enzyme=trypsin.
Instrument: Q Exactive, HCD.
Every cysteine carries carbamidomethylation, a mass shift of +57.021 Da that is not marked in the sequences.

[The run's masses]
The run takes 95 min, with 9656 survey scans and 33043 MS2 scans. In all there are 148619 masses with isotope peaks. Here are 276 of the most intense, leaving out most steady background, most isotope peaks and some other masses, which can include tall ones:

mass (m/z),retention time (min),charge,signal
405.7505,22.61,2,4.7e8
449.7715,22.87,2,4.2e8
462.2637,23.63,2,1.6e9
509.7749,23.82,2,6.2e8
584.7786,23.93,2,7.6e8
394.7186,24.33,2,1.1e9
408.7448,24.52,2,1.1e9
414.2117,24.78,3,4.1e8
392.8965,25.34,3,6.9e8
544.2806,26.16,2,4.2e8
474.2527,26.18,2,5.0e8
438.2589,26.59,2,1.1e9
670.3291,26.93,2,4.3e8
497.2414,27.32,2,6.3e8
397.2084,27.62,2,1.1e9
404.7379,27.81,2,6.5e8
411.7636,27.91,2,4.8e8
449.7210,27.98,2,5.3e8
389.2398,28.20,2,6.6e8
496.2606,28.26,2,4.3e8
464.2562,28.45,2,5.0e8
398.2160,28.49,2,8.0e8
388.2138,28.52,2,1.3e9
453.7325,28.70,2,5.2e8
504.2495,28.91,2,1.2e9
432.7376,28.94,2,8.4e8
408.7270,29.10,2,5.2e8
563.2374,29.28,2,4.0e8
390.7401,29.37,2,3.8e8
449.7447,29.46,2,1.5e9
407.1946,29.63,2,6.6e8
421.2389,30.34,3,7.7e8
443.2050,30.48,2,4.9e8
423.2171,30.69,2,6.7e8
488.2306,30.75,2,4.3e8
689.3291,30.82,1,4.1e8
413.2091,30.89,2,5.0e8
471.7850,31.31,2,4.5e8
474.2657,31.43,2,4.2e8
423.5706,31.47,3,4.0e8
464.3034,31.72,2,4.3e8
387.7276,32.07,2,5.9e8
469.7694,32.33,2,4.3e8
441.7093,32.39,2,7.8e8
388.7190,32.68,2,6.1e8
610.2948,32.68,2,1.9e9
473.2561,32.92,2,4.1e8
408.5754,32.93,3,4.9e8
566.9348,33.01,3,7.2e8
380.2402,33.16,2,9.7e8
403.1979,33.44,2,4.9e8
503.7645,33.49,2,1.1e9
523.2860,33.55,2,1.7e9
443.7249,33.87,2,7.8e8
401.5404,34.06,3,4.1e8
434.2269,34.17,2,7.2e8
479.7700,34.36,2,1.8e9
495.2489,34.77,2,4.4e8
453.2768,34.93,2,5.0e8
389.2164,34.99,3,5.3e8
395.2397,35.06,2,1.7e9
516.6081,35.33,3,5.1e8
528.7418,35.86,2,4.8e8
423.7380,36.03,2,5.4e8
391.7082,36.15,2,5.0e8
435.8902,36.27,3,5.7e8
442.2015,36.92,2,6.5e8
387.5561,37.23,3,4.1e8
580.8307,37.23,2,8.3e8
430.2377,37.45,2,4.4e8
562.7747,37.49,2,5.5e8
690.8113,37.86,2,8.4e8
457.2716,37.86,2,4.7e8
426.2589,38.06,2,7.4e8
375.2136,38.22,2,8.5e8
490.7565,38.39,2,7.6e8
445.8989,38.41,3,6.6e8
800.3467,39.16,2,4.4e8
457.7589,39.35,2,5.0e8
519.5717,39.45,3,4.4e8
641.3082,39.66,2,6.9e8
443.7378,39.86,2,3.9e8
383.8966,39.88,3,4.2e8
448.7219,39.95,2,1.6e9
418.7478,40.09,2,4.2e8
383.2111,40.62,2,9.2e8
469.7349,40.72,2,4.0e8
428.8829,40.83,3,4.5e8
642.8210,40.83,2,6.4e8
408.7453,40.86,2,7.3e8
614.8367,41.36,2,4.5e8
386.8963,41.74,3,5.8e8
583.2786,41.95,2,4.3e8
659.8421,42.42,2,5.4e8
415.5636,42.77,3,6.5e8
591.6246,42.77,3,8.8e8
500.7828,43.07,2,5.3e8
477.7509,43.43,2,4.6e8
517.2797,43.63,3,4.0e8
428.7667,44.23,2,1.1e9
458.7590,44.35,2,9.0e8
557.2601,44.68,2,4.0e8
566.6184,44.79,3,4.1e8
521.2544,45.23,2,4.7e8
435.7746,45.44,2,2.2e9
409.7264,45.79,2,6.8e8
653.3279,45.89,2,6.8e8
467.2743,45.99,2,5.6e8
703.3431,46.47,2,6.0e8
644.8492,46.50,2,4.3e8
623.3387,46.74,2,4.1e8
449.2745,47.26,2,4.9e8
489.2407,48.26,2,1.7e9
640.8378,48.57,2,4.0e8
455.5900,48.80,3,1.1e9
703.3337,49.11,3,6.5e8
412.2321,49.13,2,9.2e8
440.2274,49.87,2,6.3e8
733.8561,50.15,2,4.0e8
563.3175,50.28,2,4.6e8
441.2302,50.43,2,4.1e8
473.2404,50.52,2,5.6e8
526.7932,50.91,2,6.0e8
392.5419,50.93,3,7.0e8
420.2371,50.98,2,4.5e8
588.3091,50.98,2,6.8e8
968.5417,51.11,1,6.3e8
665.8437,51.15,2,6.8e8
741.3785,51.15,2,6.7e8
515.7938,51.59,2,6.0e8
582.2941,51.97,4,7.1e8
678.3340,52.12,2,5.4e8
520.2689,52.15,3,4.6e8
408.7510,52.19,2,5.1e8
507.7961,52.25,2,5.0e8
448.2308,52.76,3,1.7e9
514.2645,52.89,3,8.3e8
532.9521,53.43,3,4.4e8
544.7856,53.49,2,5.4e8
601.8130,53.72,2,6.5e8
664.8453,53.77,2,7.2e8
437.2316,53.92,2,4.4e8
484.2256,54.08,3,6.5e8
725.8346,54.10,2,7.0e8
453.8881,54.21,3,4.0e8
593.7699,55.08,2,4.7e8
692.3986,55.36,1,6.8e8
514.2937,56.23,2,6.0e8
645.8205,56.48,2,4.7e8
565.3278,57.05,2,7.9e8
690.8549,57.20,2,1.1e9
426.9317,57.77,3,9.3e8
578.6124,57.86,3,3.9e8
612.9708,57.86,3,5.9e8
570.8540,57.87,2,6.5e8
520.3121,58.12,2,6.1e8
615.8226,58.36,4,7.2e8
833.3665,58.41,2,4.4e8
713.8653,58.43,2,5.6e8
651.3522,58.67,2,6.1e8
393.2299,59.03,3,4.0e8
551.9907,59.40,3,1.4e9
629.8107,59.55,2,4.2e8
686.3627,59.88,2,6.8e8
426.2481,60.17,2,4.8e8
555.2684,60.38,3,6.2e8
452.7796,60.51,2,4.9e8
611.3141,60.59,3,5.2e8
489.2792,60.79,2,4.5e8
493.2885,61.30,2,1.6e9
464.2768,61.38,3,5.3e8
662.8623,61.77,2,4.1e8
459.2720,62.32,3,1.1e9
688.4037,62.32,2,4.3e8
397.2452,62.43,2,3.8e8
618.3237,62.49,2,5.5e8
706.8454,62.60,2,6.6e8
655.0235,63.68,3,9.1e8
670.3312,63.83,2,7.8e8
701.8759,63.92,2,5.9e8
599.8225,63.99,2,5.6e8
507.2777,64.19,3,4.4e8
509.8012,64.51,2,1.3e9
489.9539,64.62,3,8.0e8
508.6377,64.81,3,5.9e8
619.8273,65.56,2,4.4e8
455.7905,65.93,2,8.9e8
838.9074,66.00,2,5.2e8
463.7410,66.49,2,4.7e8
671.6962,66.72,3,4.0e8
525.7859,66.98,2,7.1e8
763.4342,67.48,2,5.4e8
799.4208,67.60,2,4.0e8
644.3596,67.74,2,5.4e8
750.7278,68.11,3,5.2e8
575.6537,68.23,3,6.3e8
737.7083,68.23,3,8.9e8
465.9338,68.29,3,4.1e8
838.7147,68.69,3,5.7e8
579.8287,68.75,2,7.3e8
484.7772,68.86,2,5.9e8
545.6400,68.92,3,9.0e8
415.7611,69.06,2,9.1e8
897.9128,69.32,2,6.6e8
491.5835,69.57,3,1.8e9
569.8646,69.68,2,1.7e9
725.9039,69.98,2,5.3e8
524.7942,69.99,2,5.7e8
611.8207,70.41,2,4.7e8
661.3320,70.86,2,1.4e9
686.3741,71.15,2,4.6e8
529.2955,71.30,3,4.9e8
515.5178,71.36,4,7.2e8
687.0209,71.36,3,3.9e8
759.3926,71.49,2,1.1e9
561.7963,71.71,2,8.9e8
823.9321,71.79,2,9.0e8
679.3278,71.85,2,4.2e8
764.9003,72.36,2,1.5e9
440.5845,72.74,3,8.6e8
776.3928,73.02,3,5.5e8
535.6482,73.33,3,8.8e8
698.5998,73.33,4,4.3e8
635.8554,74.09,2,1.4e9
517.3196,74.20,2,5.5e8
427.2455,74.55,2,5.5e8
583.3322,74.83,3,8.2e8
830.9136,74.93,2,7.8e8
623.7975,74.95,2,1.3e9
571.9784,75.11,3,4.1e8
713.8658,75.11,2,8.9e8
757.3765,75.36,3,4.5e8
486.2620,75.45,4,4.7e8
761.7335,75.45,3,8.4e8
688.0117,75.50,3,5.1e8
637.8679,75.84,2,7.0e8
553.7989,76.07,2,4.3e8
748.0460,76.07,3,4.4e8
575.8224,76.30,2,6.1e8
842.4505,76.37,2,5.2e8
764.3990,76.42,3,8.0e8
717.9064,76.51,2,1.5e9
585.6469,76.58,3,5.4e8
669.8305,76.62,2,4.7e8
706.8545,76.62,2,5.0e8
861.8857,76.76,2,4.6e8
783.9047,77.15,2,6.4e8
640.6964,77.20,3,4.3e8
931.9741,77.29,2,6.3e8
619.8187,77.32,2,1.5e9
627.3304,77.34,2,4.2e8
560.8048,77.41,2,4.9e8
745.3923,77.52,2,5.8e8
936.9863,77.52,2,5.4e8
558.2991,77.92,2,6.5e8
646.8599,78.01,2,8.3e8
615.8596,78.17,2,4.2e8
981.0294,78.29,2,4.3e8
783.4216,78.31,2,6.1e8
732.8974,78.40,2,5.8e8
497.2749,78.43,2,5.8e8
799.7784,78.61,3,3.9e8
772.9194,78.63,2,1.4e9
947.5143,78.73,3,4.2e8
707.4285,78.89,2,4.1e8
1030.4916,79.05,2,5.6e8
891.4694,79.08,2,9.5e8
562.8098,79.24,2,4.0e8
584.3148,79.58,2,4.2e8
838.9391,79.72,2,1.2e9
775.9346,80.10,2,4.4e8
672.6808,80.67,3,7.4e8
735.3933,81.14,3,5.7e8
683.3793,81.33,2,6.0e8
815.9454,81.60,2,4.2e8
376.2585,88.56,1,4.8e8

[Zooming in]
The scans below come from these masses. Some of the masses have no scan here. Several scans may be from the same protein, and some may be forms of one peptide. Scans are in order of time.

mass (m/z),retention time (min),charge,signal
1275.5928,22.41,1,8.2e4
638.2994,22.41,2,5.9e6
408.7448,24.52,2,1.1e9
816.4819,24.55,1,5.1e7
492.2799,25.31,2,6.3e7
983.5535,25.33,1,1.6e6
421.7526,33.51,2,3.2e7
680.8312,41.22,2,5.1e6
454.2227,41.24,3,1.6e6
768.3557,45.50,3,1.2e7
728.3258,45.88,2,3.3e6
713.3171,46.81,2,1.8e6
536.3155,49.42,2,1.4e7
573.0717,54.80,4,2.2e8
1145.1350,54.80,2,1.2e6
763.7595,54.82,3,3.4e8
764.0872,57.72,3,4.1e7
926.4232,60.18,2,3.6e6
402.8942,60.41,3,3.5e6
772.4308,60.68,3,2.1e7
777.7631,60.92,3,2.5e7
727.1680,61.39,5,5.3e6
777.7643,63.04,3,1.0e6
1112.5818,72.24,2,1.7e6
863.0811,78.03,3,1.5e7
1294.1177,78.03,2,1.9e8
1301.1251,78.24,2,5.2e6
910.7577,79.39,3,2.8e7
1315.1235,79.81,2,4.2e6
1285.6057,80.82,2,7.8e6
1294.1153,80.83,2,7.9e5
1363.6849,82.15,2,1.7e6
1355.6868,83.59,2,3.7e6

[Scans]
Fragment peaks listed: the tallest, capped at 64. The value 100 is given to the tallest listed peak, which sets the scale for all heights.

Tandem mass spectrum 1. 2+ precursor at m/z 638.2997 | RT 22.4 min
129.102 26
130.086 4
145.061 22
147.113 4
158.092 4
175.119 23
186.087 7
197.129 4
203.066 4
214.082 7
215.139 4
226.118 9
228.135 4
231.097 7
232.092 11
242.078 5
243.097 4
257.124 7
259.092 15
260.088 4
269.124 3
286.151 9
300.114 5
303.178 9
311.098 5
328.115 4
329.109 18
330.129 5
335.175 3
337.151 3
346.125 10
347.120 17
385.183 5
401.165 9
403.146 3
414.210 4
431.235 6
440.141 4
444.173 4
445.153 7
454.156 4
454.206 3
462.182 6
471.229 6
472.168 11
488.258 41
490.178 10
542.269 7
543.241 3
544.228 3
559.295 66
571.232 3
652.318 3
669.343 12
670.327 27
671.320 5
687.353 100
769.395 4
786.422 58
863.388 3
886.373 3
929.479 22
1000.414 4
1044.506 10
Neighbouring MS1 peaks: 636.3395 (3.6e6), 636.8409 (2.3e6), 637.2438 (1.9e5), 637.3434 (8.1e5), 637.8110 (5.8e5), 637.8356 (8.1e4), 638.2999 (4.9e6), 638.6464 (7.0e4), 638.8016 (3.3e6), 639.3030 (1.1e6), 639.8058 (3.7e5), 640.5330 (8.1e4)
Peptide matches: {"SGSDE[Methyl]VQAGQQR": 0.90}
Peak assignments: 687.353 = y6, 559.295 = y5, 786.422 = y7, 488.258 = y4, 670.327 = y6-NH3, 175.119 = y1, 929.479 = y8, 145.061 = b2, 329.109 = b4-H2O, 347.120 = b4, 259.092 = internal DE[Methyl], 232.092 = b3, 472.168 = b5-H2O, 346.125 = internal SDE[Methyl], 490.178 = b5, 1044.506 = y9, 286.151 = y2-NH3, 303.178 = y2, 231.097 = internal DE[Methyl]-CO, 214.082 = b3-H2O, 186.087 = internal GQ, 257.124 = internal QQ, 542.269 = y5-NH3, 462.182 = a5, 471.229 = y4-NH3, 431.235 = y3, 242.078 = internal GSD-H2O, 385.183 = internal QAGQ, 328.115 = internal SDE[Methyl]-H2O, 260.088 = internal GSD, 414.210 = y3-NH3, 158.092 = y1-NH3, 769.395 = y7-NH3, 228.135 = internal VQ, 203.066 = internal SD, 571.232 = b6-H2O, 403.146 = internal GSDE[Methyl]

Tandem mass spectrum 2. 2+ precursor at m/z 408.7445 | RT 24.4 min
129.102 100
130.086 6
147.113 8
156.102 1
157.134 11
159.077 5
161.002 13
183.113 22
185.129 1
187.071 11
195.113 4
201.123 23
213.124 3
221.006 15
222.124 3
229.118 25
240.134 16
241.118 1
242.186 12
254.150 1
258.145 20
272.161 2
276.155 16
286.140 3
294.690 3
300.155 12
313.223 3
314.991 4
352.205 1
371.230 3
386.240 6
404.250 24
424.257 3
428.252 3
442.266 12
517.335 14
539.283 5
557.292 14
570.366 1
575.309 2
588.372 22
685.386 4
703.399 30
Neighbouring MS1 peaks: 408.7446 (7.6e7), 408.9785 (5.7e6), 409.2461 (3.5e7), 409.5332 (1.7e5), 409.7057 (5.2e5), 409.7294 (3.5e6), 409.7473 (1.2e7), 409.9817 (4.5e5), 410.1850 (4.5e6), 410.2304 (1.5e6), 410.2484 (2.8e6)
Peptide matches: {"LDALKEK": 0.99}
Peak assignments: 129.102 = y1-H2O, 703.399 = y6, 229.118 = b2, 404.250 = y3, 201.123 = a2, 588.372 = y5, 258.145 = y2-H2O, 276.155 = y2, 517.335 = y4, 242.186 = internal LK, 442.266 = internal ALKE, 300.155 = b3, 157.134 = internal AL-CO, 187.071 = internal DA, 147.113 = y1, 386.240 = y3-H2O, 130.086 = y1-NH3, 159.077 = internal DA-CO, 685.386 = y6-H2O, 294.690 = y5^2, 313.223 = internal ALK, 371.230 = internal LKE, 428.252 = internal DALK, 272.161 = a3, 570.366 = y5-H2O, 185.129 = internal AL, 352.205 = y6^2

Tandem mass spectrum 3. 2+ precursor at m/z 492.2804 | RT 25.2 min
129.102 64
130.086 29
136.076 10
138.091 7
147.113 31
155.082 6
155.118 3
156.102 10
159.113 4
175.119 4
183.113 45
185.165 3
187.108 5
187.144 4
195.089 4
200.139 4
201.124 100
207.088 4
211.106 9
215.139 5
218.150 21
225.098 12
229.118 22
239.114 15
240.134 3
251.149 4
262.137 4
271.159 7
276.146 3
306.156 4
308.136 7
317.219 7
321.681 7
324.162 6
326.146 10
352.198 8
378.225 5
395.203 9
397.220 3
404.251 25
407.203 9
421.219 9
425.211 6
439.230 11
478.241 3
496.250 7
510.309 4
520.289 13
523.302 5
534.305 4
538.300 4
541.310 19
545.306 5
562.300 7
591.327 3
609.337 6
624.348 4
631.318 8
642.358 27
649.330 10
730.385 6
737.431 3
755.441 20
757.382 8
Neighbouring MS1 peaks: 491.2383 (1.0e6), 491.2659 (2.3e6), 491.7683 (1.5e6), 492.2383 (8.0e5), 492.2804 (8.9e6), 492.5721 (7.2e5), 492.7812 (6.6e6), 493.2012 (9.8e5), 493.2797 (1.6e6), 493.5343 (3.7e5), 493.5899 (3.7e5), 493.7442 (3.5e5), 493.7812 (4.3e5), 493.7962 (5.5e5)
Peptide matches: {"EVLTHSVAK": 0.99}
Peak assignments: 201.124 = a2, 129.102 = y1-H2O, 147.113 = y1, 130.086 = y1-NH3, 642.358 = y6, 404.251 = y4, 229.118 = b2, 218.150 = y2, 755.441 = y7, 541.310 = y5, 239.114 = internal TH, 225.098 = internal HS, 439.230 = internal LTHS, 326.146 = internal THS, 649.330 = b6-H2O, 211.106 = b2-H2O, 395.203 = internal HSVA, 352.198 = internal LTH, 308.136 = internal THS-H2O, 321.681 = y6^2, 562.300 = b5-H2O, 271.159 = y5^2, 317.219 = y3, 425.211 = internal THSV, 523.302 = y5-H2O, 187.108 = internal SV, 378.225 = y7^2, 215.139 = internal LT, 187.144 = internal LT-CO, 200.139 = y2-H2O, 207.088 = internal HS-H2O, 159.113 = internal SV-CO, 624.348 = y6-H2O, 737.431 = y7-H2O

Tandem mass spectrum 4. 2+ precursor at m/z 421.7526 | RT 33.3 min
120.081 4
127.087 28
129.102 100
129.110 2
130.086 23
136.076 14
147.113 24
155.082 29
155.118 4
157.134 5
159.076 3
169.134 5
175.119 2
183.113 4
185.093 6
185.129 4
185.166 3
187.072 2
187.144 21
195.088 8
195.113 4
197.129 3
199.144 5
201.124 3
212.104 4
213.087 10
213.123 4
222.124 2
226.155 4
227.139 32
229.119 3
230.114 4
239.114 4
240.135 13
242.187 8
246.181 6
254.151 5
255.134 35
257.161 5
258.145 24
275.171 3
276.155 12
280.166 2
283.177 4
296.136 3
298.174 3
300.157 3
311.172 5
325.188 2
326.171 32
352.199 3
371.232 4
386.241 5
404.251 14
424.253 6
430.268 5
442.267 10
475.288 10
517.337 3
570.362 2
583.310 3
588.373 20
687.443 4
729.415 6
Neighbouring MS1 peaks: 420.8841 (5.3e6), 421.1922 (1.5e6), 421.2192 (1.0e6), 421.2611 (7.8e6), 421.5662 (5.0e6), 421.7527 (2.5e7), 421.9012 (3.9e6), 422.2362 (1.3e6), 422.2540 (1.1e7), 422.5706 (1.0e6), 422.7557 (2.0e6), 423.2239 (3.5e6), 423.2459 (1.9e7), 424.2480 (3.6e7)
Against scan 2, the neutral mass is about 26.02 Da heavier. The peaks in common include that scan's y1, y2, y3, y4, y5 and y6^2. Shifted by that mass: that scan's b2 to 255.134, b3 to 326.171.
Peptide matches: {"[Delta:H(2)C(2)]-LDALKEK": 0.85}
Peak assignments: 129.102 = y1-H2O, 255.134 = b2, 326.171 = b3, 227.139 = a2, 258.145 = y2-H2O, 147.113 = y1, 130.086 = y1-NH3, 588.373 = y5, 404.251 = y3, 276.155 = y2, 442.267 = internal ALKE, 386.241 = y3-H2O, 371.232 = internal LKE, 517.337 = y4, 275.171 = b5-H2O^2, 352.199 = y6^2, 300.157 = internal DAL, 298.174 = a3, 570.362 = y5-H2O

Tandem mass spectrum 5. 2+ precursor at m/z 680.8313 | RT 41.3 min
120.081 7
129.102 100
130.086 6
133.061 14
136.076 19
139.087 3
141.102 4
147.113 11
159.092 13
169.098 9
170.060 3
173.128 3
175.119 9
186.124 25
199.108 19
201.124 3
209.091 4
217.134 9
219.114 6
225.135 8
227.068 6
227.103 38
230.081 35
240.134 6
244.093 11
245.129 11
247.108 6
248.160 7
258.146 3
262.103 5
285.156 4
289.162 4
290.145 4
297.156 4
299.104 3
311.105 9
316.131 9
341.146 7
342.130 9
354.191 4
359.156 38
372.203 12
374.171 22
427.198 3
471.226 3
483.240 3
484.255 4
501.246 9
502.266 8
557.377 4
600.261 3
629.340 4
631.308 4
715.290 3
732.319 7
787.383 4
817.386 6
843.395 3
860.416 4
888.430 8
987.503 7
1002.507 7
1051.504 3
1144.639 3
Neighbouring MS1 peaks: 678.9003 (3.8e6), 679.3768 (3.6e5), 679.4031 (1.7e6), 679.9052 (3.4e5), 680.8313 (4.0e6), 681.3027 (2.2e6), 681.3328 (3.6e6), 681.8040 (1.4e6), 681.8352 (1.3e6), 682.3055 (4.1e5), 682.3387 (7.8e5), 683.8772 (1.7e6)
Peptide matches: {"GKWEKPFEPEN": 0.99}
Peak assignments: 359.156 = y3, 186.124 = b2, 374.171 = internal PFE, 133.061 = y1, 159.092 = immonium W, 372.203 = b3, 244.093 = y2-H2O, 342.130 = y3-NH3, 169.098 = b2-NH3, 501.246 = b4, 502.266 = internal EKPF, 120.081 = immonium F, 1002.507 = b8, 341.146 = y3-H2O, 732.319 = y6, 262.103 = y2, 629.340 = b5, 354.191 = b3-H2O, 860.416 = y7, 715.290 = y6-NH3, 483.240 = b4-H2O, 843.395 = y7-NH3, 471.226 = internal PFEP

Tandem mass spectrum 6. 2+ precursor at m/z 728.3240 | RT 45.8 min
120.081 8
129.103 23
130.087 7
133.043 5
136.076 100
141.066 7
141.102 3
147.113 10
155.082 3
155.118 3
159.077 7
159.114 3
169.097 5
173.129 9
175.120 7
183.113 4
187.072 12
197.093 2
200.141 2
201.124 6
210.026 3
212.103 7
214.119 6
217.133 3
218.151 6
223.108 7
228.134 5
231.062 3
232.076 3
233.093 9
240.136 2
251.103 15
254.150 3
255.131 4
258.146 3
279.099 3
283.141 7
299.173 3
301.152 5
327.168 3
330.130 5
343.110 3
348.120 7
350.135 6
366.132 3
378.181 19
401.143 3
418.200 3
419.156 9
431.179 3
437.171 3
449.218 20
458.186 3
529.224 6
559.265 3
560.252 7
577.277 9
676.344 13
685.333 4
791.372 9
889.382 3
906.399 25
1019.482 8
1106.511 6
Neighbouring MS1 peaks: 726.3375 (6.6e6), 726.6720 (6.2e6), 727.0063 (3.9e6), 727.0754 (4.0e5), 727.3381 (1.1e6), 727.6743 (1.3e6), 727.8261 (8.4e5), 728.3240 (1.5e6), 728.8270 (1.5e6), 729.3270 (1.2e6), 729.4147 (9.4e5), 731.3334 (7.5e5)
Peptide matches: {"ADYSLN[Deamidated]DVQACAK": 0.99}
Peak assignments: 136.076 = immonium Y, 906.399 = y8, 129.103 = y1-H2O, 449.218 = y4, 378.181 = y3, 251.103 = internal YS, 676.344 = y6, 187.072 = b2, 147.113 = y1, 419.156 = b4-H2O, 233.093 = internal YS-H2O, 577.277 = y5, 791.372 = y7, 1019.482 = y9, 348.120 = internal DYS-H2O, 159.077 = a2, 130.087 = y1-NH3, 223.108 = internal YS-CO, 560.252 = y5-NH3, 218.151 = y2, 201.124 = y2-NH3, 1106.511 = y10, 350.135 = b3, 133.043 = immonium C(cam), 228.134 = internal VQ, 330.130 = internal N[Deamidated]DV, 458.186 = internal N[Deamidated]DVQ, 232.076 = internal AC, 437.171 = b4, 279.099 = internal DY, 299.173 = internal VQA, 366.132 = internal DYS, 231.062 = internal N[Deamidated]D, 431.179 = internal SLN[Deamidated]D, 200.141 = y2-H2O

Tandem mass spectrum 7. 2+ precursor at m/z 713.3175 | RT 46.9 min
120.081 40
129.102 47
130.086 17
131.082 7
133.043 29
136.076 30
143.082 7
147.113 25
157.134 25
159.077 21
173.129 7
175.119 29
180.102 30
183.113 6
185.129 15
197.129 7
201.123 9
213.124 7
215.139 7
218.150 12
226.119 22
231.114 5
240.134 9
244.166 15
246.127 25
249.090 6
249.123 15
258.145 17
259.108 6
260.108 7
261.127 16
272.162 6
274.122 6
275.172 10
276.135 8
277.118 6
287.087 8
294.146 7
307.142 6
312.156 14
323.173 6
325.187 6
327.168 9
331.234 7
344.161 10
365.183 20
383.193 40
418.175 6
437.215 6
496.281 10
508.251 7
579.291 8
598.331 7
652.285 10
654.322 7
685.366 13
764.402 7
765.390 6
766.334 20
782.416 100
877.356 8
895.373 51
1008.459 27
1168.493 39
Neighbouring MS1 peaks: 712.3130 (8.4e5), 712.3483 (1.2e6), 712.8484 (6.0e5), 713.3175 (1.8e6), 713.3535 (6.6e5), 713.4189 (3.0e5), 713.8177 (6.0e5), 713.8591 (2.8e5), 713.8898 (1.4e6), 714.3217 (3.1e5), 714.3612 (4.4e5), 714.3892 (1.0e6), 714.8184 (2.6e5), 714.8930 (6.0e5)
Peptide matches: {"TGVCIENSCMVR": 0.99}
Peak assignments: 895.373 = y7, 1168.493 = y9, 133.043 = immonium C(cam), 175.119 = y1, 1008.459 = y8, 159.077 = b2, 766.334 = y6, 258.145 = b3, 652.285 = y5, 240.134 = b3-H2O, 877.356 = y7-H2O, 131.082 = a2, 418.175 = b4

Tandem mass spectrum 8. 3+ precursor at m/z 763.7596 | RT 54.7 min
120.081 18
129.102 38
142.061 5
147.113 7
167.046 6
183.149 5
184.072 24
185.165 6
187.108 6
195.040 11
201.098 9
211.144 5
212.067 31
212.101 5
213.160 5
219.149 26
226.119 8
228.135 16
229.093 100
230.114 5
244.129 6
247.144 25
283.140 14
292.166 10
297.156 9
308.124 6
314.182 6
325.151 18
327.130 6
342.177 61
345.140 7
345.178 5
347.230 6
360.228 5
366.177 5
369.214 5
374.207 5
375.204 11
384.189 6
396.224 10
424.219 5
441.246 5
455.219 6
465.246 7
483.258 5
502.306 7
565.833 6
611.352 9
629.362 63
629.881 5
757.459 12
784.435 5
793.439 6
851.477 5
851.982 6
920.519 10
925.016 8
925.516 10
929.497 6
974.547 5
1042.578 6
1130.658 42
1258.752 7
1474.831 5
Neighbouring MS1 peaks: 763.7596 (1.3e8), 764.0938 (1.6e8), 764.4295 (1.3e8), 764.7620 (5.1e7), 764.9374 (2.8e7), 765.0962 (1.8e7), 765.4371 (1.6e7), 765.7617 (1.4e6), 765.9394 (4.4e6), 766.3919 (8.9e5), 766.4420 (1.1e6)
Peptide matches: {"NNLVFVQTDKPIYKPGQTVK": 0.99}
Peak assignments: 229.093 = b2, 629.362 = y6, 342.177 = b3, 1130.658 = y10, 129.102 = y1-H2O, 212.067 = b2-NH3, 219.149 = internal VF-CO, 247.144 = internal VF, 120.081 = immonium F, 325.151 = b3-NH3, 228.135 = internal NL, 283.140 = internal PGQ, 757.459 = y7, 375.204 = internal FVQ, 920.519 = y8, 925.516 = y16^2 M+1, 292.166 = internal YK, 201.098 = a2, 611.352 = y6-H2O, 925.016 = y16^2, 1258.752 = y11, 502.306 = internal KPIY, 147.113 = y1, 345.140 = internal QTD, 793.439 = y14-NH3^2, 244.129 = internal DK, 851.982 = y15^2 M+1, 327.130 = internal QTD-H2O, 565.833 = y10^2, 384.189 = internal PGQT, 347.230 = y3, 185.165 = internal LV-CO, 314.182 = a3, 629.881 = y11^2, 213.160 = internal LV, 1474.831 = y13, 183.149 = internal PI-CO, 211.144 = internal PI, 374.207 = internal PIY, 441.246 = b4, 360.228 = internal LVF, 424.219 = b4-NH3, 483.258 = internal PGQTV, 230.114 = internal QT, 345.178 = internal TDK, 974.547 = y17^2, 851.477 = y15^2

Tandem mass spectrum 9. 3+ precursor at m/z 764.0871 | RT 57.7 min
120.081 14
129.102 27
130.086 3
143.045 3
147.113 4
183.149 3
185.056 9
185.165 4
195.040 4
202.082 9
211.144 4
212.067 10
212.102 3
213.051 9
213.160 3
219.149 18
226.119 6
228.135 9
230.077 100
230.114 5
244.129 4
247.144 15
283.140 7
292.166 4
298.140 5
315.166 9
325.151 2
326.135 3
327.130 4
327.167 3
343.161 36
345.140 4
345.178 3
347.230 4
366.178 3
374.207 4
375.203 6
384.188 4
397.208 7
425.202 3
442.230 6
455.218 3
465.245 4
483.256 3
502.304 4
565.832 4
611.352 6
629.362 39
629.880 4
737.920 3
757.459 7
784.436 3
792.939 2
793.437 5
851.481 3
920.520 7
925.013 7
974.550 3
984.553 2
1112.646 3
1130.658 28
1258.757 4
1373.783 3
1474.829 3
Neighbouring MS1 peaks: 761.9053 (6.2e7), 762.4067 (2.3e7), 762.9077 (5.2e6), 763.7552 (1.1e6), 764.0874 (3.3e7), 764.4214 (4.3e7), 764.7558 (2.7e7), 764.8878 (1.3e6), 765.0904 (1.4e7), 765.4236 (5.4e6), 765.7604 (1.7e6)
Compared with scan 8, this peptide measures about 0.98 Da heavier. The peaks in common include that scan's y10, y10^2, y11, y11^2, y13, y15^2, y16^2 and y17^2. Moved by the same mass: that scan's b2 to 230.077, b3 to 343.161, b4 to 442.230.
Peptide matches: {"NN[Deamidated]LVFVQTDKPIYKPGQTVK": 0.75, "N[Deamidated]NLVFVQTDKPIYKPGQTVK": 0.25}
Peak assignments for the first candidate: 230.077 = b2, 629.362 = y6, 343.161 = b3, 1130.658 = y10, 129.102 = y1-H2O, 219.149 = internal VF-CO, 247.144 = internal VF, 120.081 = immonium F, 212.067 = b2-H2O, 202.082 = a2, 213.051 = b2-NH3, 228.135 = internal VQ, 315.166 = a3, 920.520 = y8, 757.459 = y7, 283.140 = internal PGQ, 925.013 = y16^2, 442.230 = b4, 375.203 = internal FVQ, 611.352 = y6-H2O, 793.437 = y14-NH3^2, 230.114 = internal QT, 292.166 = internal YK, 345.140 = internal QTD, 244.129 = internal DK, 502.304 = internal KPIY, 327.130 = internal QTD-H2O, 629.880 = y11^2, 1258.757 = y11, 147.113 = y1, 211.144 = internal PI, 384.188 = internal PGQT, 347.230 = y3, 565.832 = y10^2, 185.165 = internal LV-CO, 374.207 = internal PIY, 212.102 = internal QT-H2O, 1474.829 = y13, 183.149 = internal PI-CO, 851.481 = y15^2, 345.178 = internal TDK, 483.256 = internal PGQTV, 213.160 = internal LV, 737.920 = y13^2, 327.167 = internal TDK-H2O, 425.202 = b4-NH3, 974.550 = y17^2, 1112.646 = y10-H2O, 1373.783 = y12, 130.086 = y1-NH3, 326.135 = b3-NH3, 792.939 = y14-H2O^2, 325.151 = b3-H2O

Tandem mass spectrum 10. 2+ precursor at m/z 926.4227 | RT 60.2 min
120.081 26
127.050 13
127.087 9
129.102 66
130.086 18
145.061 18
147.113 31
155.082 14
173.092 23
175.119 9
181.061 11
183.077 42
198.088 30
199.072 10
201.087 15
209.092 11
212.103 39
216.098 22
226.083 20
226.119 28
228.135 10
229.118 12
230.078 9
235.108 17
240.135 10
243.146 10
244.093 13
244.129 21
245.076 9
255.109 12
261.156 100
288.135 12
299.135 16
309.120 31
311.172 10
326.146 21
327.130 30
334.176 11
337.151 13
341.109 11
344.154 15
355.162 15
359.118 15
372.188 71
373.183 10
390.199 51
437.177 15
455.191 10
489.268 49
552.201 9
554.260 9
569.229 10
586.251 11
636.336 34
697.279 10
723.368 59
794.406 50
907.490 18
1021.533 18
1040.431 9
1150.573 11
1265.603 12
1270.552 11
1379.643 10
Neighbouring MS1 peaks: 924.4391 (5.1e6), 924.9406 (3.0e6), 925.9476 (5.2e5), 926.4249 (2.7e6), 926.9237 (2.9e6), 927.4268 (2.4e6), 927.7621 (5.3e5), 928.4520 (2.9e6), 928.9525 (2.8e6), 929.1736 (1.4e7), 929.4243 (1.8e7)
Peptide matches: {"EAGSQNDENLASFVENK": 0.99}
Peak assignments: 261.156 = y2, 372.188 = y3-H2O, 129.102 = y1-H2O, 723.368 = y6, 390.199 = y3, 794.406 = y7, 489.268 = y4, 183.077 = b2-H2O, 636.336 = y5, 147.113 = y1, 198.088 = internal SQ-H2O, 327.130 = b4-H2O, 120.081 = immonium F, 173.092 = a2, 216.098 = internal SQ, 244.129 = y2-NH3, 226.083 = internal EN-H2O, 145.061 = internal GS, 907.490 = y8, 1021.533 = y9, 130.086 = y1-NH3, 235.108 = internal SF, 201.087 = b2, 344.154 = internal AGSQ, 359.118 = internal NDE, 127.050 = internal GS-H2O, 244.093 = internal EN, 229.118 = internal VE, 1265.603 = y11, 341.109 = internal NDE-H2O, 334.176 = internal SFV, 1150.573 = y10, 1379.643 = y12, 228.135 = internal NL, 569.229 = b6-H2O, 243.146 = y2-H2O, 455.191 = b5-H2O, 1040.431 = b10-H2O, 230.078 = internal ND, 245.076 = internal DE

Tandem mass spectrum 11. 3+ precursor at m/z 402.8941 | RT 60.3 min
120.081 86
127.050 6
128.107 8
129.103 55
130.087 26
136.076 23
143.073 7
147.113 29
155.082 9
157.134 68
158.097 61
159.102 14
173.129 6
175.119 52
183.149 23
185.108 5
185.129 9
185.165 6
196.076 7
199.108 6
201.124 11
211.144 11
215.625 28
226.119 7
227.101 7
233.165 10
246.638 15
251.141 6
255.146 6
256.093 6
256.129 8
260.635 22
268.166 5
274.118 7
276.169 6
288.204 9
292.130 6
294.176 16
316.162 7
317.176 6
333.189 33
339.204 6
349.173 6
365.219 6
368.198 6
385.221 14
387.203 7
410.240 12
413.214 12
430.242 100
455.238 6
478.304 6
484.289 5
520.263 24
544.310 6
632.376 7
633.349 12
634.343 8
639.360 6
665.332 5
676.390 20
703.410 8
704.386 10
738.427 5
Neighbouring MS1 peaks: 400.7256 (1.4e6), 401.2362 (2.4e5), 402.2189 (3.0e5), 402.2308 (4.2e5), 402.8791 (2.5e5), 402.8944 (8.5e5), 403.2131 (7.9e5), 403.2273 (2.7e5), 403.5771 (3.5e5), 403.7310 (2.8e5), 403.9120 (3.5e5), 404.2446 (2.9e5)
Peptide matches: {"MKGFSLLPGTR": 0.90}
Peak assignments: 430.242 = y4, 120.081 = immonium F, 175.119 = y1, 333.189 = y3, 215.625 = y4^2, 413.214 = y4-NH3, 256.129 = internal PGT, 274.118 = internal GFS-H2O, 316.162 = y3-NH3, 276.169 = y2, 292.130 = internal GFS, 268.166 = internal LPG

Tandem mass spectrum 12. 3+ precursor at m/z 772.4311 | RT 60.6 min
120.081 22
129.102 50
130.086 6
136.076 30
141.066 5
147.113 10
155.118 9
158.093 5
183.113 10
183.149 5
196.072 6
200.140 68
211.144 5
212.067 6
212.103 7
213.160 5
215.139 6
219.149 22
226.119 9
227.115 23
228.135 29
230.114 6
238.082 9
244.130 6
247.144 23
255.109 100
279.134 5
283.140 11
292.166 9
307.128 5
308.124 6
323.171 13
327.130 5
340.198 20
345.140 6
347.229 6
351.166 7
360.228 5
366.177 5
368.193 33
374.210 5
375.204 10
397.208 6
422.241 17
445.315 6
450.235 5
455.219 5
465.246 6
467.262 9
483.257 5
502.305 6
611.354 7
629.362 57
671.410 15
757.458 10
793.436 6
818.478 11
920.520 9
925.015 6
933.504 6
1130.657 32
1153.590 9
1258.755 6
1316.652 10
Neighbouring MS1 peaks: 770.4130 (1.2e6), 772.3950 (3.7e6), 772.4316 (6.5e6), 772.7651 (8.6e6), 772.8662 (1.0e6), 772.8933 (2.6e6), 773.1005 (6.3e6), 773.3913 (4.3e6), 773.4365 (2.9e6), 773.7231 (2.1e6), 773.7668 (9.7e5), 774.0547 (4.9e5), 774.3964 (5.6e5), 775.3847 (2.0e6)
Compared with scan 8, the neutral mass is about 26.01 Da heavier. The peaks in common include that scan's y1, y3, y6, y7, y8, y10, y11 and y16^2. Moved by the same mass: scan 8's b2 to 255.109, b3 to 368.193, b4 to 467.262.
Peptide matches: {"[Delta:H(2)C(2)]-NNLVFVQTDKPIYKPGQTVK": 0.75}
Peak assignments: 255.109 = b2, 200.140 = internal NL-CO, 629.362 = y6, 129.102 = y1-H2O, 368.193 = b3, 1130.657 = y10, 136.076 = immonium Y, 228.135 = internal NL, 247.144 = internal VF, 227.115 = a2, 219.149 = internal VF-CO, 120.081 = immonium F, 340.198 = a3, 283.140 = internal PGQ, 757.458 = y7, 147.113 = y1, 375.204 = internal FVQ, 467.262 = b4, 292.166 = internal YK, 920.520 = y8, 238.082 = b2-NH3, 351.166 = b3-NH3, 212.103 = internal QT-H2O, 611.354 = y6-H2O, 230.114 = internal QT, 244.130 = internal DK, 925.015 = y16^2, 130.086 = y1-NH3, 345.140 = internal QTD, 347.229 = y3, 502.305 = internal KPIY, 1258.755 = y11, 793.436 = y14-NH3^2, 450.235 = b4-NH3, 183.149 = internal PI-CO, 483.257 = internal PGQTV, 360.228 = internal LVF, 211.144 = internal PI, 141.066 = b1, 374.210 = internal PIY, 213.160 = internal LV, 327.130 = internal QTD-H2O

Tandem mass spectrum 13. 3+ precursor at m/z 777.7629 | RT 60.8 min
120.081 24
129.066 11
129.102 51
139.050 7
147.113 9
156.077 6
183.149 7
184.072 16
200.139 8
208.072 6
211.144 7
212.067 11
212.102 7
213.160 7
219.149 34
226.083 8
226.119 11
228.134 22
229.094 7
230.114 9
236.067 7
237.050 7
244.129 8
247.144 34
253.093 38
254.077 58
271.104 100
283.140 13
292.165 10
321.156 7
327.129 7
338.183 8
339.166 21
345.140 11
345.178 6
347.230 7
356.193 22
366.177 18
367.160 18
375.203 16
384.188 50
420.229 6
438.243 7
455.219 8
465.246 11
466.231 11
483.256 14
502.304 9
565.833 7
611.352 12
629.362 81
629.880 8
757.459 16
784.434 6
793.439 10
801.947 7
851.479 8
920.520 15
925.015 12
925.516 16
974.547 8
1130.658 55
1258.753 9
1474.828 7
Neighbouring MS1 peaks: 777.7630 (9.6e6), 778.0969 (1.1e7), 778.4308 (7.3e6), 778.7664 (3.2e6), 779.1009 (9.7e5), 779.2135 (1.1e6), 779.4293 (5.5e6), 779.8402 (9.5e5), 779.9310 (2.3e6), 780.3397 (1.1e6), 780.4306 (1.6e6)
Peptide matches: {"[Acetyl]-NNLVFVQTDKPIYKPGQTVK": 0.45}
Peak assignments: 271.104 = b2, 629.362 = y6, 254.077 = b2-NH3, 1130.658 = y10, 129.102 = y1-H2O, 384.188 = b3, 253.093 = b2-H2O, 247.144 = internal VF, 219.149 = internal VF-CO, 120.081 = immonium F, 356.193 = a3, 228.134 = internal NL, 366.177 = b3-H2O, 367.160 = b3-NH3, 757.459 = y7, 375.203 = internal FVQ, 925.516 = y16^2 M+1, 920.520 = y8, 483.256 = b4, 283.140 = internal PGQ, 925.015 = y16^2, 611.352 = y6-H2O, 129.066 = a1, 465.246 = b4-H2O, 345.140 = internal QTD, 466.231 = b4-NH3, 793.439 = y14-NH3^2, 292.165 = internal YK, 1258.753 = y11, 147.113 = y1, 502.304 = internal KPIY, 230.114 = internal QT, 851.479 = y15^2, 244.129 = internal DK, 974.547 = y17^2, 629.880 = y11^2, 200.139 = internal NL-CO, 347.230 = y3, 1474.828 = y13, 327.129 = internal QTD-H2O, 213.160 = internal LV, 212.102 = internal QT-H2O, 211.144 = internal PI, 565.833 = y10^2, 183.149 = internal PI-CO, 801.947 = y14^2, 345.178 = internal TDK

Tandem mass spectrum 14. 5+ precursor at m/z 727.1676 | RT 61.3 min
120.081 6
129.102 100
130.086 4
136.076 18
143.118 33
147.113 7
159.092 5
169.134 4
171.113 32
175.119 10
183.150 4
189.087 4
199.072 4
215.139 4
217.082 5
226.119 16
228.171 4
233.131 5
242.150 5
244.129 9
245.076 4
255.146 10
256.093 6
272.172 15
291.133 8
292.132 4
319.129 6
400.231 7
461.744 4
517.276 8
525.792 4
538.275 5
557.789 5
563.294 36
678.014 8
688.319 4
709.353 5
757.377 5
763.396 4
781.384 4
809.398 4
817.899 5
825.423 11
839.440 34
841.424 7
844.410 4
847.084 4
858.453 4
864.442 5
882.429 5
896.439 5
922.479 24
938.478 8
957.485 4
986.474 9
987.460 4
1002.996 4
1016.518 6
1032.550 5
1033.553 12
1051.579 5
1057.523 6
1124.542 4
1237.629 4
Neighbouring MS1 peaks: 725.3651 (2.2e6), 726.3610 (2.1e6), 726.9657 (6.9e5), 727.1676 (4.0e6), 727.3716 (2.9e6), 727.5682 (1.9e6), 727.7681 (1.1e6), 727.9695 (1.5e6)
Peptide matches: {"VAVKDEDSIHWQRPEIQLQEDKM[Oxidation]LYYQPR isolated at M+1": 0.90}
Peak assignments: 563.294 = y4, 839.440 = y6, 143.118 = a2, 171.113 = b2, 922.479 = y7-CH4SO, 136.076 = immonium Y, 272.172 = y2, 175.119 = y1, 255.146 = y2-NH3, 986.474 = y7, 678.014 = b17^3, 400.231 = y3, 1016.518 = b17^2, 159.092 = immonium W, 757.377 = b7, 557.789 = y8^2, 957.485 = b9, 525.792 = y8-CH4SO^2, 844.410 = b8

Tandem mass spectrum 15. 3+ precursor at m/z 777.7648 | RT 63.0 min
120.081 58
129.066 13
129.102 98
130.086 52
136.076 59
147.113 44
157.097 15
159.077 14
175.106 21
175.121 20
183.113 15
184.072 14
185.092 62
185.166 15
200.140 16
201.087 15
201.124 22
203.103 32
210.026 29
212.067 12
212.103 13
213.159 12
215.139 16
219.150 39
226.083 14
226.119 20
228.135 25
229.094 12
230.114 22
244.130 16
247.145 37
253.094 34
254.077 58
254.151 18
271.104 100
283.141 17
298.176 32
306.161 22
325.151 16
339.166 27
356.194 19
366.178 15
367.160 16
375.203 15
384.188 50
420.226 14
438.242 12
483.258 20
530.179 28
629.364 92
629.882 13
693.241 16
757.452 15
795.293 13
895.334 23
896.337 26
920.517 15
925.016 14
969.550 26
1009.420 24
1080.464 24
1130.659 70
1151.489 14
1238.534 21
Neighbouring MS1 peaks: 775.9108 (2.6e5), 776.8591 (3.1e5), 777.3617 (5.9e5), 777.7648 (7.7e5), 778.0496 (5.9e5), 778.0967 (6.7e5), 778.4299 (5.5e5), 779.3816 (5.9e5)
Peptide matches: {"[Acetyl]-NNLVFVQTDKPIYKPGQTVK": 0.35}
Peak assignments: 271.104 = b2, 129.102 = y1-H2O, 629.364 = y6, 1130.659 = y10, 136.076 = immonium Y, 120.081 = immonium F, 254.077 = b2-NH3, 130.086 = y1-NH3, 384.188 = b3, 147.113 = y1, 219.150 = internal VF-CO, 247.145 = internal VF, 253.094 = b2-H2O, 228.135 = internal NL, 201.124 = internal TV, 230.114 = internal QT, 483.258 = b4, 356.194 = a3, 283.141 = internal PGQ, 367.160 = b3-NH3, 200.140 = internal NL-CO, 244.130 = internal DK, 366.178 = b3-H2O, 757.452 = y7, 185.166 = internal LV-CO, 183.113 = internal TV-H2O, 375.203 = internal FVQ, 920.517 = y8, 925.016 = y16^2, 129.066 = a1, 212.103 = internal QT-H2O, 629.882 = y11^2, 213.159 = internal LV

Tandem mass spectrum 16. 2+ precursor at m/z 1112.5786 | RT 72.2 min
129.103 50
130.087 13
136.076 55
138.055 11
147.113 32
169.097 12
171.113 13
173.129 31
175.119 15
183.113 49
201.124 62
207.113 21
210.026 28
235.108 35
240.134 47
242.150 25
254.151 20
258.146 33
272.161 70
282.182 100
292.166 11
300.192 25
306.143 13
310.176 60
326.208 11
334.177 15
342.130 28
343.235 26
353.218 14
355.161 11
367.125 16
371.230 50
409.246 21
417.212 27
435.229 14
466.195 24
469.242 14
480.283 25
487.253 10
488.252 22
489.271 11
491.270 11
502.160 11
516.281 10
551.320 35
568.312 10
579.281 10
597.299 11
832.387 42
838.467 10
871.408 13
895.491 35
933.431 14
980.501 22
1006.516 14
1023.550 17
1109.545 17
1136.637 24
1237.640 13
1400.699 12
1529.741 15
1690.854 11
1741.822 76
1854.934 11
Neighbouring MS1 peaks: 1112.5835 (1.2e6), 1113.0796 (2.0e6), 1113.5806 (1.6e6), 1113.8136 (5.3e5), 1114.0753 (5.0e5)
Peptide matches: {"VTVAYAEN[Ammonia-loss]GTVLQGSTVAAVYK": 0.70}
Peak assignments: 282.182 = b3-H2O, 272.161 = internal TVA, 201.124 = b2, 310.176 = y2, 136.076 = immonium Y, 129.103 = y1-H2O, 371.230 = b4, 183.113 = b2-H2O, 240.134 = internal GTV-H2O, 895.491 = y9, 235.108 = internal AY, 551.320 = y5, 258.146 = internal GTV, 147.113 = y1, 173.129 = a2, 343.235 = a4, 300.192 = b3, 242.150 = internal LQ, 480.283 = y4, 1136.637 = y11, 207.113 = internal AY-CO, 409.246 = y3, 254.151 = internal TVA-H2O, 1023.550 = y10, 334.177 = internal VAY, 353.218 = b4-H2O, 1006.516 = y10-NH3, 130.087 = y1-NH3, 171.113 = internal VA, 306.143 = internal AYA, 1690.854 = y17, 292.166 = y2-H2O, 355.161 = internal N[Ammonia-loss]GTV, 838.467 = y8, 516.281 = b5-H2O

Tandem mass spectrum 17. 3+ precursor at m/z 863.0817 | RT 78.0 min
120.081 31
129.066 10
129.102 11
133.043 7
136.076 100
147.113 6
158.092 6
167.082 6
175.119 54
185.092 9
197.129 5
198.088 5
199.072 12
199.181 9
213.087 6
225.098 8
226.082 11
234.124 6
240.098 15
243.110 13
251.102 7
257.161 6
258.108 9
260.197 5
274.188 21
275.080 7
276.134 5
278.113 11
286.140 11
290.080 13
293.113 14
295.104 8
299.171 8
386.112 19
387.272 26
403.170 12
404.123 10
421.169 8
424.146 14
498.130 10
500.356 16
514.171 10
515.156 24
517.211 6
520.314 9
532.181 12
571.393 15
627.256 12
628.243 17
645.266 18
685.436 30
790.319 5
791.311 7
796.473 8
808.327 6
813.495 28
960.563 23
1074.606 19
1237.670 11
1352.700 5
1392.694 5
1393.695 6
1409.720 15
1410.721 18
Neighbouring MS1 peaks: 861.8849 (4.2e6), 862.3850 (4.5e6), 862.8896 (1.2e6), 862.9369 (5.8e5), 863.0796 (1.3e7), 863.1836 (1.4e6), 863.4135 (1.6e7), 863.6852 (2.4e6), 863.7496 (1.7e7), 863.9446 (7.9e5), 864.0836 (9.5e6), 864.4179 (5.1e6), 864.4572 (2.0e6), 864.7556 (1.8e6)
Peptide matches: {"QNCELYEQLGDYNFQNALLVR": 0.99}
Peak assignments: 136.076 = immonium Y, 175.119 = y1, 120.081 = immonium F, 685.436 = y6, 813.495 = y7, 387.272 = y3, 515.156 = b4-NH3, 960.563 = y8, 274.188 = y2, 386.112 = b3-NH3, 1074.606 = y9, 645.266 = b5, 1410.721 = y12 M+1, 628.243 = b5-NH3, 500.356 = y4, 240.098 = internal EQ-H2O, 571.393 = y5, 1409.720 = y12, 293.113 = internal YE, 243.110 = b2, 290.080 = internal CE, 627.256 = b5-H2O, 532.181 = b4, 286.140 = internal LGD, 1237.670 = y10, 226.082 = b2-NH3, 278.113 = internal YN, 514.171 = b4-H2O, 404.123 = internal NCE, 258.108 = internal EQ, 796.473 = y7-NH3, 299.171 = internal QLG, 421.169 = internal YEQ, 225.098 = b2-H2O, 275.080 = internal NC, 133.043 = immonium C(cam), 791.311 = b6-NH3, 158.092 = y1-NH3, 808.327 = b6, 1393.695 = y12-NH3 M+1, 517.211 = internal NCEL, 257.161 = y2-NH3, 276.134 = internal FQ, 1392.694 = y12-NH3, 790.319 = b6-H2O, 1352.700 = y11

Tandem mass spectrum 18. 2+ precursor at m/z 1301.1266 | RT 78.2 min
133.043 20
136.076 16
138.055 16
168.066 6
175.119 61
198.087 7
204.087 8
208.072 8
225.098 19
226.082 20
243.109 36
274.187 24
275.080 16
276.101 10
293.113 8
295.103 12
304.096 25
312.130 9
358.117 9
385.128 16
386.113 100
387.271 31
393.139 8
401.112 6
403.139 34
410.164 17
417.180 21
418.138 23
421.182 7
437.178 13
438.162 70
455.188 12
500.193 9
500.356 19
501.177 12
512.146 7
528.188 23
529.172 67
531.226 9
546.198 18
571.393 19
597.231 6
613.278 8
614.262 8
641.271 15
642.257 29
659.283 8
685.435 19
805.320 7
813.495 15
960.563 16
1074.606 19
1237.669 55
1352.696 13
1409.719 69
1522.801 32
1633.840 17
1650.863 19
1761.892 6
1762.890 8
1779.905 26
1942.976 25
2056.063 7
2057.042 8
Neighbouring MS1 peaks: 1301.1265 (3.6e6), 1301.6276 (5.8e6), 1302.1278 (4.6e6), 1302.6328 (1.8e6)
Against scan 17, the neutral mass is about 14.02 Da heavier. Recurring here: that scan's y5, y6, y7, y8, y9, y10, y11 and y12. Shifted by that mass: scan 17's b4 to 546.198, b5 to 659.283.
Peptide matches: {"QNCE[Methyl]LYEQLGDYNFQNALLVR": 0.90}
Peak assignments: 386.113 = b3-NH3, 1409.719 = y12, 529.172 = b4-NH3, 175.119 = y1, 1237.669 = y10, 243.109 = b2, 403.139 = b3, 1522.801 = y13, 387.271 = y3, 642.257 = b5-NH3, 1779.905 = y15, 304.096 = internal CE[Methyl], 1942.976 = y16, 274.187 = y2, 528.188 = b4-H2O, 418.138 = internal NCE[Methyl], 417.180 = internal CE[Methyl]L, 133.043 = immonium C(cam), 226.082 = b2-NH3, 685.435 = y6, 500.356 = y4, 225.098 = b2-H2O, 1074.606 = y9, 1650.863 = y14, 571.393 = y5, 546.198 = b4, 1633.840 = y14-NH3, 275.080 = internal NC, 960.563 = y8, 136.076 = immonium Y, 385.128 = b3-H2O, 813.495 = y7, 641.271 = b5-H2O, 1352.696 = y11, 276.101 = internal CE[Methyl]-CO, 531.226 = internal NCE[Methyl]L, 393.139 = internal DYN, 293.113 = internal YE, 659.283 = b5, 1762.890 = y15-NH3, 805.320 = b6-NH3, 2056.063 = y17, 1761.892 = y15-H2O

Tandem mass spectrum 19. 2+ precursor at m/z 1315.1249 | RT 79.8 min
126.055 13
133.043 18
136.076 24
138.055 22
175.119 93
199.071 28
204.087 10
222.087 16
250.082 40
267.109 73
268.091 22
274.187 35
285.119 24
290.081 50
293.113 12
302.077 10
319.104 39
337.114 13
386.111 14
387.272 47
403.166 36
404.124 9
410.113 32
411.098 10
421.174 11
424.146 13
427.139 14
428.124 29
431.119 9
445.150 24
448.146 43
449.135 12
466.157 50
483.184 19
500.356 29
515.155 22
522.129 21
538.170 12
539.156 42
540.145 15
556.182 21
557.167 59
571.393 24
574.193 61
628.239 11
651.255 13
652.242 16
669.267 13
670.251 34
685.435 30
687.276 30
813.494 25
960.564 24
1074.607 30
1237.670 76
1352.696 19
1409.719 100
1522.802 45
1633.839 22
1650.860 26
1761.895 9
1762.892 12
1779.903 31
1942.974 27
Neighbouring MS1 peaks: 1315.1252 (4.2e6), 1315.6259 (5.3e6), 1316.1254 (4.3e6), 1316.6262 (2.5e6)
Peptide matches: unassigned

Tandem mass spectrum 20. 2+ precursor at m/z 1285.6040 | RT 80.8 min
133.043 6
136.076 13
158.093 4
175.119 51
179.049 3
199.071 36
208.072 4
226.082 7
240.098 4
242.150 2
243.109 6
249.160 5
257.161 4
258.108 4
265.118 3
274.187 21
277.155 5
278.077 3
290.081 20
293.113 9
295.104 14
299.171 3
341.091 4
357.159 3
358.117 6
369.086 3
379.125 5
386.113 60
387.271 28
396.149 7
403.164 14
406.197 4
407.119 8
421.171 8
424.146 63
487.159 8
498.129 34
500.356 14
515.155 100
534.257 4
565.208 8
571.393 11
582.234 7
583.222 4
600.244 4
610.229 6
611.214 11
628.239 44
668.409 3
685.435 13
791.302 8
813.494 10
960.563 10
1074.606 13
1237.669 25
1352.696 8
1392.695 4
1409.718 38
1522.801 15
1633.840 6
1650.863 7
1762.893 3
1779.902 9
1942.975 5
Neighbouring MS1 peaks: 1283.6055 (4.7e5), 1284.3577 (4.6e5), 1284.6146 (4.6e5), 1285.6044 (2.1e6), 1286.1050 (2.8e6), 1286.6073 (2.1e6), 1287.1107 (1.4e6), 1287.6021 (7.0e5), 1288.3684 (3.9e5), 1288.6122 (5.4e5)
Against scan 17, the neutral mass is about 17.03 Da lighter. The peaks in common include that scan's y5, y6, y7, y8, y9, y10, y11 and y12. Shifted by that mass: scan 17's b2 to 226.082, b4 to 515.155, b5 to 628.239, b6 to 791.302.
Peptide matches: {"[Gln->pyro-Glu]-QNCELYEQLGDYNFQNALLVR": 0.99}
Peak assignments: 515.155 = b4, 386.113 = b3, 175.119 = y1, 628.239 = b5, 1409.718 = y12, 498.129 = b4-NH3, 387.271 = y3, 1237.669 = y10, 274.187 = y2, 290.081 = internal CE, 1522.801 = y13, 403.164 = internal CEL, 500.356 = y4, 1074.606 = y9, 136.076 = immonium Y, 685.435 = y6, 611.214 = b5-NH3, 571.393 = y5, 813.494 = y7, 960.563 = y8, 1779.902 = y15, 293.113 = internal YE, 421.171 = internal YEQ, 791.302 = b6, 487.159 = a4, 1352.696 = y11, 226.082 = b2, 1650.863 = y14, 358.117 = a3, 1633.840 = y14-NH3, 133.043 = immonium C(cam), 243.109 = internal QN, 610.229 = b5-H2O, 249.160 = internal LY-CO, 1942.975 = y16, 277.155 = internal LY, 208.072 = b2-H2O, 258.108 = internal EQ, 240.098 = internal EQ-H2O, 257.161 = y2-NH3, 406.197 = internal ELY, 600.244 = a5, 158.093 = y1-NH3, 534.257 = internal LYEQ, 1392.695 = y12-NH3, 369.086 = b3-NH3, 299.171 = internal QLG, 265.118 = internal YE-CO, 668.409 = y6-NH3, 242.150 = internal QL

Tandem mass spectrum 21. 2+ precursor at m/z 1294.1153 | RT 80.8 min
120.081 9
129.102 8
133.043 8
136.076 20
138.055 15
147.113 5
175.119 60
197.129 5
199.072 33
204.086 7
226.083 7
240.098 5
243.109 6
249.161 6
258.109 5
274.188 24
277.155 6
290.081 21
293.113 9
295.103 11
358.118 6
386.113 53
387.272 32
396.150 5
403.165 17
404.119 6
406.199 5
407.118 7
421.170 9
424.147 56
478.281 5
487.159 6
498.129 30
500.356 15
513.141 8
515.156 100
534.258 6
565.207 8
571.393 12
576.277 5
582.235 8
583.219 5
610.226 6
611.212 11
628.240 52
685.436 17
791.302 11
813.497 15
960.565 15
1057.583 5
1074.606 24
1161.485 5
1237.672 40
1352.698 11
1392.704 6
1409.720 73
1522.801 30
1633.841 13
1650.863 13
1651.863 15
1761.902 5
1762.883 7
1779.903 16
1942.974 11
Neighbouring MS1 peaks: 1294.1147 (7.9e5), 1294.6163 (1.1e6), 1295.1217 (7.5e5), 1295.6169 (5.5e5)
Same neutral mass as scan 17, at another charge, but 3 min later. Shared peaks include scan 17's y5, y6, y7, y8, y9, y10, y11 and y12.
Peptide matches: {"QNCELYEQLGDYNFQNALLVR": 0.99}
Peak assignments: 515.156 = b4-NH3, 1409.720 = y12, 175.119 = y1, 386.113 = b3-NH3, 628.240 = b5-NH3, 1237.672 = y10, 387.272 = y3, 1522.801 = y13, 1074.606 = y9, 274.188 = y2, 290.081 = internal CE, 136.076 = immonium Y, 403.165 = internal CEL, 685.436 = y6, 1779.903 = y15, 500.356 = y4, 1651.863 = y14 M+1, 960.565 = y8, 813.497 = y7, 1633.841 = y14-NH3, 1650.863 = y14, 571.393 = y5, 1352.698 = y11, 791.302 = b6-NH3, 1942.974 = y16, 120.081 = immonium F, 421.170 = internal YEQ, 293.113 = internal YE, 133.043 = immonium C(cam), 226.083 = b2-NH3, 1762.883 = y15-NH3, 1392.704 = y12-NH3, 243.109 = b2, 249.161 = internal LY-CO, 277.155 = internal LY, 534.258 = internal LYEQ, 1761.902 = y15-H2O, 406.199 = internal ELY, 1057.583 = y9-NH3, 258.109 = internal EQ, 240.098 = internal EQ-H2O, 1161.485 = b9-NH3

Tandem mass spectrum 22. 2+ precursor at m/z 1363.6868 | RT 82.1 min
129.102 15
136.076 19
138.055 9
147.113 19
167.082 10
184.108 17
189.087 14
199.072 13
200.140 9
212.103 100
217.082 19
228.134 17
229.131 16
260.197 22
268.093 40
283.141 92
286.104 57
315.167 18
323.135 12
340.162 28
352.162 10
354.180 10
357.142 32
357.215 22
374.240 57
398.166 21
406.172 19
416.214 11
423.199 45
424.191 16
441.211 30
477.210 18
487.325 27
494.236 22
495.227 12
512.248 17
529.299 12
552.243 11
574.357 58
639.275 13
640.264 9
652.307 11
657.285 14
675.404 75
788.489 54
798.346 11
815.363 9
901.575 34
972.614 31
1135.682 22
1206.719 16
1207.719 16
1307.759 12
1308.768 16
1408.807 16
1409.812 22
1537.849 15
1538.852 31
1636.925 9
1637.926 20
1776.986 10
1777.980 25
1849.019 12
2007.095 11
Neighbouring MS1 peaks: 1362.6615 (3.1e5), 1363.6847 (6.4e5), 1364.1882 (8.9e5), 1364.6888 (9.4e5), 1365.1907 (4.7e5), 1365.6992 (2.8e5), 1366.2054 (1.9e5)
Peptide matches: {"DTSAPNAGTAGM[Oxidation]VETTAYALLTSLNLK": 0.99}
Peak assignments: 212.103 = internal PN, 283.141 = internal APN, 675.404 = y6, 574.357 = y5, 374.240 = y3, 286.104 = b3-H2O, 788.489 = y7, 901.575 = y8, 357.142 = b4-H2O, 972.614 = y9, 441.211 = internal PNAGT, 340.162 = internal PNAG, 487.325 = y4, 1135.682 = y10, 357.215 = y3-NH3, 1409.812 = y13 M+1, 260.197 = y2, 136.076 = immonium Y, 217.082 = b2, 147.113 = y1, 315.167 = internal SLN, 512.248 = internal PNAGTA, 228.134 = internal LN, 184.108 = internal PN-CO, 1308.768 = y12 M+1, 1207.719 = y11 M+1, 1408.807 = y13, 1206.719 = y11, 1537.849 = y14, 129.102 = y1-H2O, 189.087 = a2, 657.285 = b7, 639.275 = b7-H2O, 199.072 = b2-H2O, 1307.759 = y12, 416.214 = internal TSLN, 354.180 = internal APNA, 1776.986 = y17-CH4SO, 1636.925 = y15, 200.140 = internal LN-CO, 640.264 = b7-NH3

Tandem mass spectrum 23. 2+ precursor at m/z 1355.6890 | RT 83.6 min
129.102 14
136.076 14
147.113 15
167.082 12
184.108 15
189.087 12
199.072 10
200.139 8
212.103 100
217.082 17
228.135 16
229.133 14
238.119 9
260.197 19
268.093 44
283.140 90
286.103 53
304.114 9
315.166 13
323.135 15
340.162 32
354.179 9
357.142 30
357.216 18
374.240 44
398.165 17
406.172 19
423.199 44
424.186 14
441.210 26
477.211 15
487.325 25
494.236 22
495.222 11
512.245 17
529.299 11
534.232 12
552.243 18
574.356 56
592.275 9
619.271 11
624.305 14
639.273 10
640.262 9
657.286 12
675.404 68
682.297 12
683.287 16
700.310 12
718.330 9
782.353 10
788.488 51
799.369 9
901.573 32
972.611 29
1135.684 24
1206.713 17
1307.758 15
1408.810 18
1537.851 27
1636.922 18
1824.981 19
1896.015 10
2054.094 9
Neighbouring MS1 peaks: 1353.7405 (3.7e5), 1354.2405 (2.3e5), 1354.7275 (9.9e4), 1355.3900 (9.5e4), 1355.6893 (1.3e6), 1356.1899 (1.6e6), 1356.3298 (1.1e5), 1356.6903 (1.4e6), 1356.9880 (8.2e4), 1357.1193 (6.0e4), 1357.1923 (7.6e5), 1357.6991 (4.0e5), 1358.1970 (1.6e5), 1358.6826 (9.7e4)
Relative to scan 22, this peptide measures about 16.00 Da lighter. Shared peaks include scan 22's y8, y9, y10, y11, y12, y13, y14 and y15.
Peptide matches: {"DTSAPNAGTAGMVETTAYALLTSLNLK": 0.99}
Peak assignments: 212.103 = internal PN, 283.140 = internal APN, 675.404 = y6, 574.356 = y5, 286.103 = b3-H2O, 788.488 = y7, 374.240 = y3, 901.573 = y8, 340.162 = internal PNAG, 357.142 = b4-H2O, 972.611 = y9, 1537.851 = y14, 441.210 = internal PNAGT, 487.325 = y4, 1135.684 = y10, 260.197 = y2, 1824.981 = y17, 1408.810 = y13, 357.216 = y3-NH3, 1636.922 = y15, 1206.713 = y11, 217.082 = b2, 512.245 = internal PNAGTA, 228.135 = internal LN, 147.113 = y1, 184.108 = internal PN-CO, 1307.758 = y12, 129.102 = y1-H2O, 136.076 = immonium Y, 315.166 = internal SLN, 657.286 = b7, 189.087 = a2, 199.072 = b2-H2O, 1896.015 = y18, 639.273 = b7-H2O, 354.179 = internal APNA, 2054.094 = y20, 640.262 = b7-NH3, 304.114 = b3, 200.139 = internal LN-CO

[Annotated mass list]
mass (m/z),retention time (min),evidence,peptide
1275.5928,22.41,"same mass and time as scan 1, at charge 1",SGSDE[Methyl]VQAGQQR
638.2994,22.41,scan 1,SGSDE[Methyl]VQAGQQR
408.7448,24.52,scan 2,LDALKEK
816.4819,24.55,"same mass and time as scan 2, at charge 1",LDALKEK
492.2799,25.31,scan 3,EVLTHSVAK
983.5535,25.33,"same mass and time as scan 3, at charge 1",EVLTHSVAK
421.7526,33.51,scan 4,[Delta:H(2)C(2)]-LDALKEK
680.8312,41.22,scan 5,GKWEKPFEPEN
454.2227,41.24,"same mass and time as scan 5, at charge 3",GKWEKPFEPEN
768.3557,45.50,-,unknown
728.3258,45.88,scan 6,ADYSLN[Deamidated]DVQACAK
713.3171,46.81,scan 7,TGVCIENSCMVR
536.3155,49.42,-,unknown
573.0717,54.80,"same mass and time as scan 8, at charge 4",NNLVFVQTDKPIYKPGQTVK
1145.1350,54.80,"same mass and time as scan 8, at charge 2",NNLVFVQTDKPIYKPGQTVK
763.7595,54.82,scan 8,NNLVFVQTDKPIYKPGQTVK
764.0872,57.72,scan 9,NN[Deamidated]LVFVQTDKPIYKPGQTVK (site uncertain)
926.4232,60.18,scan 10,EAGSQNDENLASFVENK
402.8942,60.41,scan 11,MKGFSLLPGTR
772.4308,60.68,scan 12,[Delta:H(2)C(2)]-NNLVFVQTDKPIYKPGQTVK (uncertain)
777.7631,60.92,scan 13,[Acetyl]-NNLVFVQTDKPIYKPGQTVK (only a guess)
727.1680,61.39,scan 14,VAVKDEDSIHWQRPEIQLQEDKM[Oxidation]LYYQPR isolated at M+1
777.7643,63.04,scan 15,[Acetyl]-NNLVFVQTDKPIYKPGQTVK (only a guess)
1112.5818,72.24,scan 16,VTVAYAEN[Ammonia-loss]GTVLQGSTVAAVYK (uncertain)
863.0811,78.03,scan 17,QNCELYEQLGDYNFQNALLVR
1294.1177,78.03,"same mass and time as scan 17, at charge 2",QNCELYEQLGDYNFQNALLVR
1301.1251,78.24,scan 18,QNCE[Methyl]LYEQLGDYNFQNALLVR
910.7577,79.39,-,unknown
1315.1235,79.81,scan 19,unknown
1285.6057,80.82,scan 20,[Gln->pyro-Glu]-QNCELYEQLGDYNFQNALLVR
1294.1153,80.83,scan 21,QNCELYEQLGDYNFQNALLVR
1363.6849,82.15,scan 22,DTSAPNAGTAGM[Oxidation]VETTAYALLTSLNLK
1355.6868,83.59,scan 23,DTSAPNAGTAGMVETTAYALLTSLNLK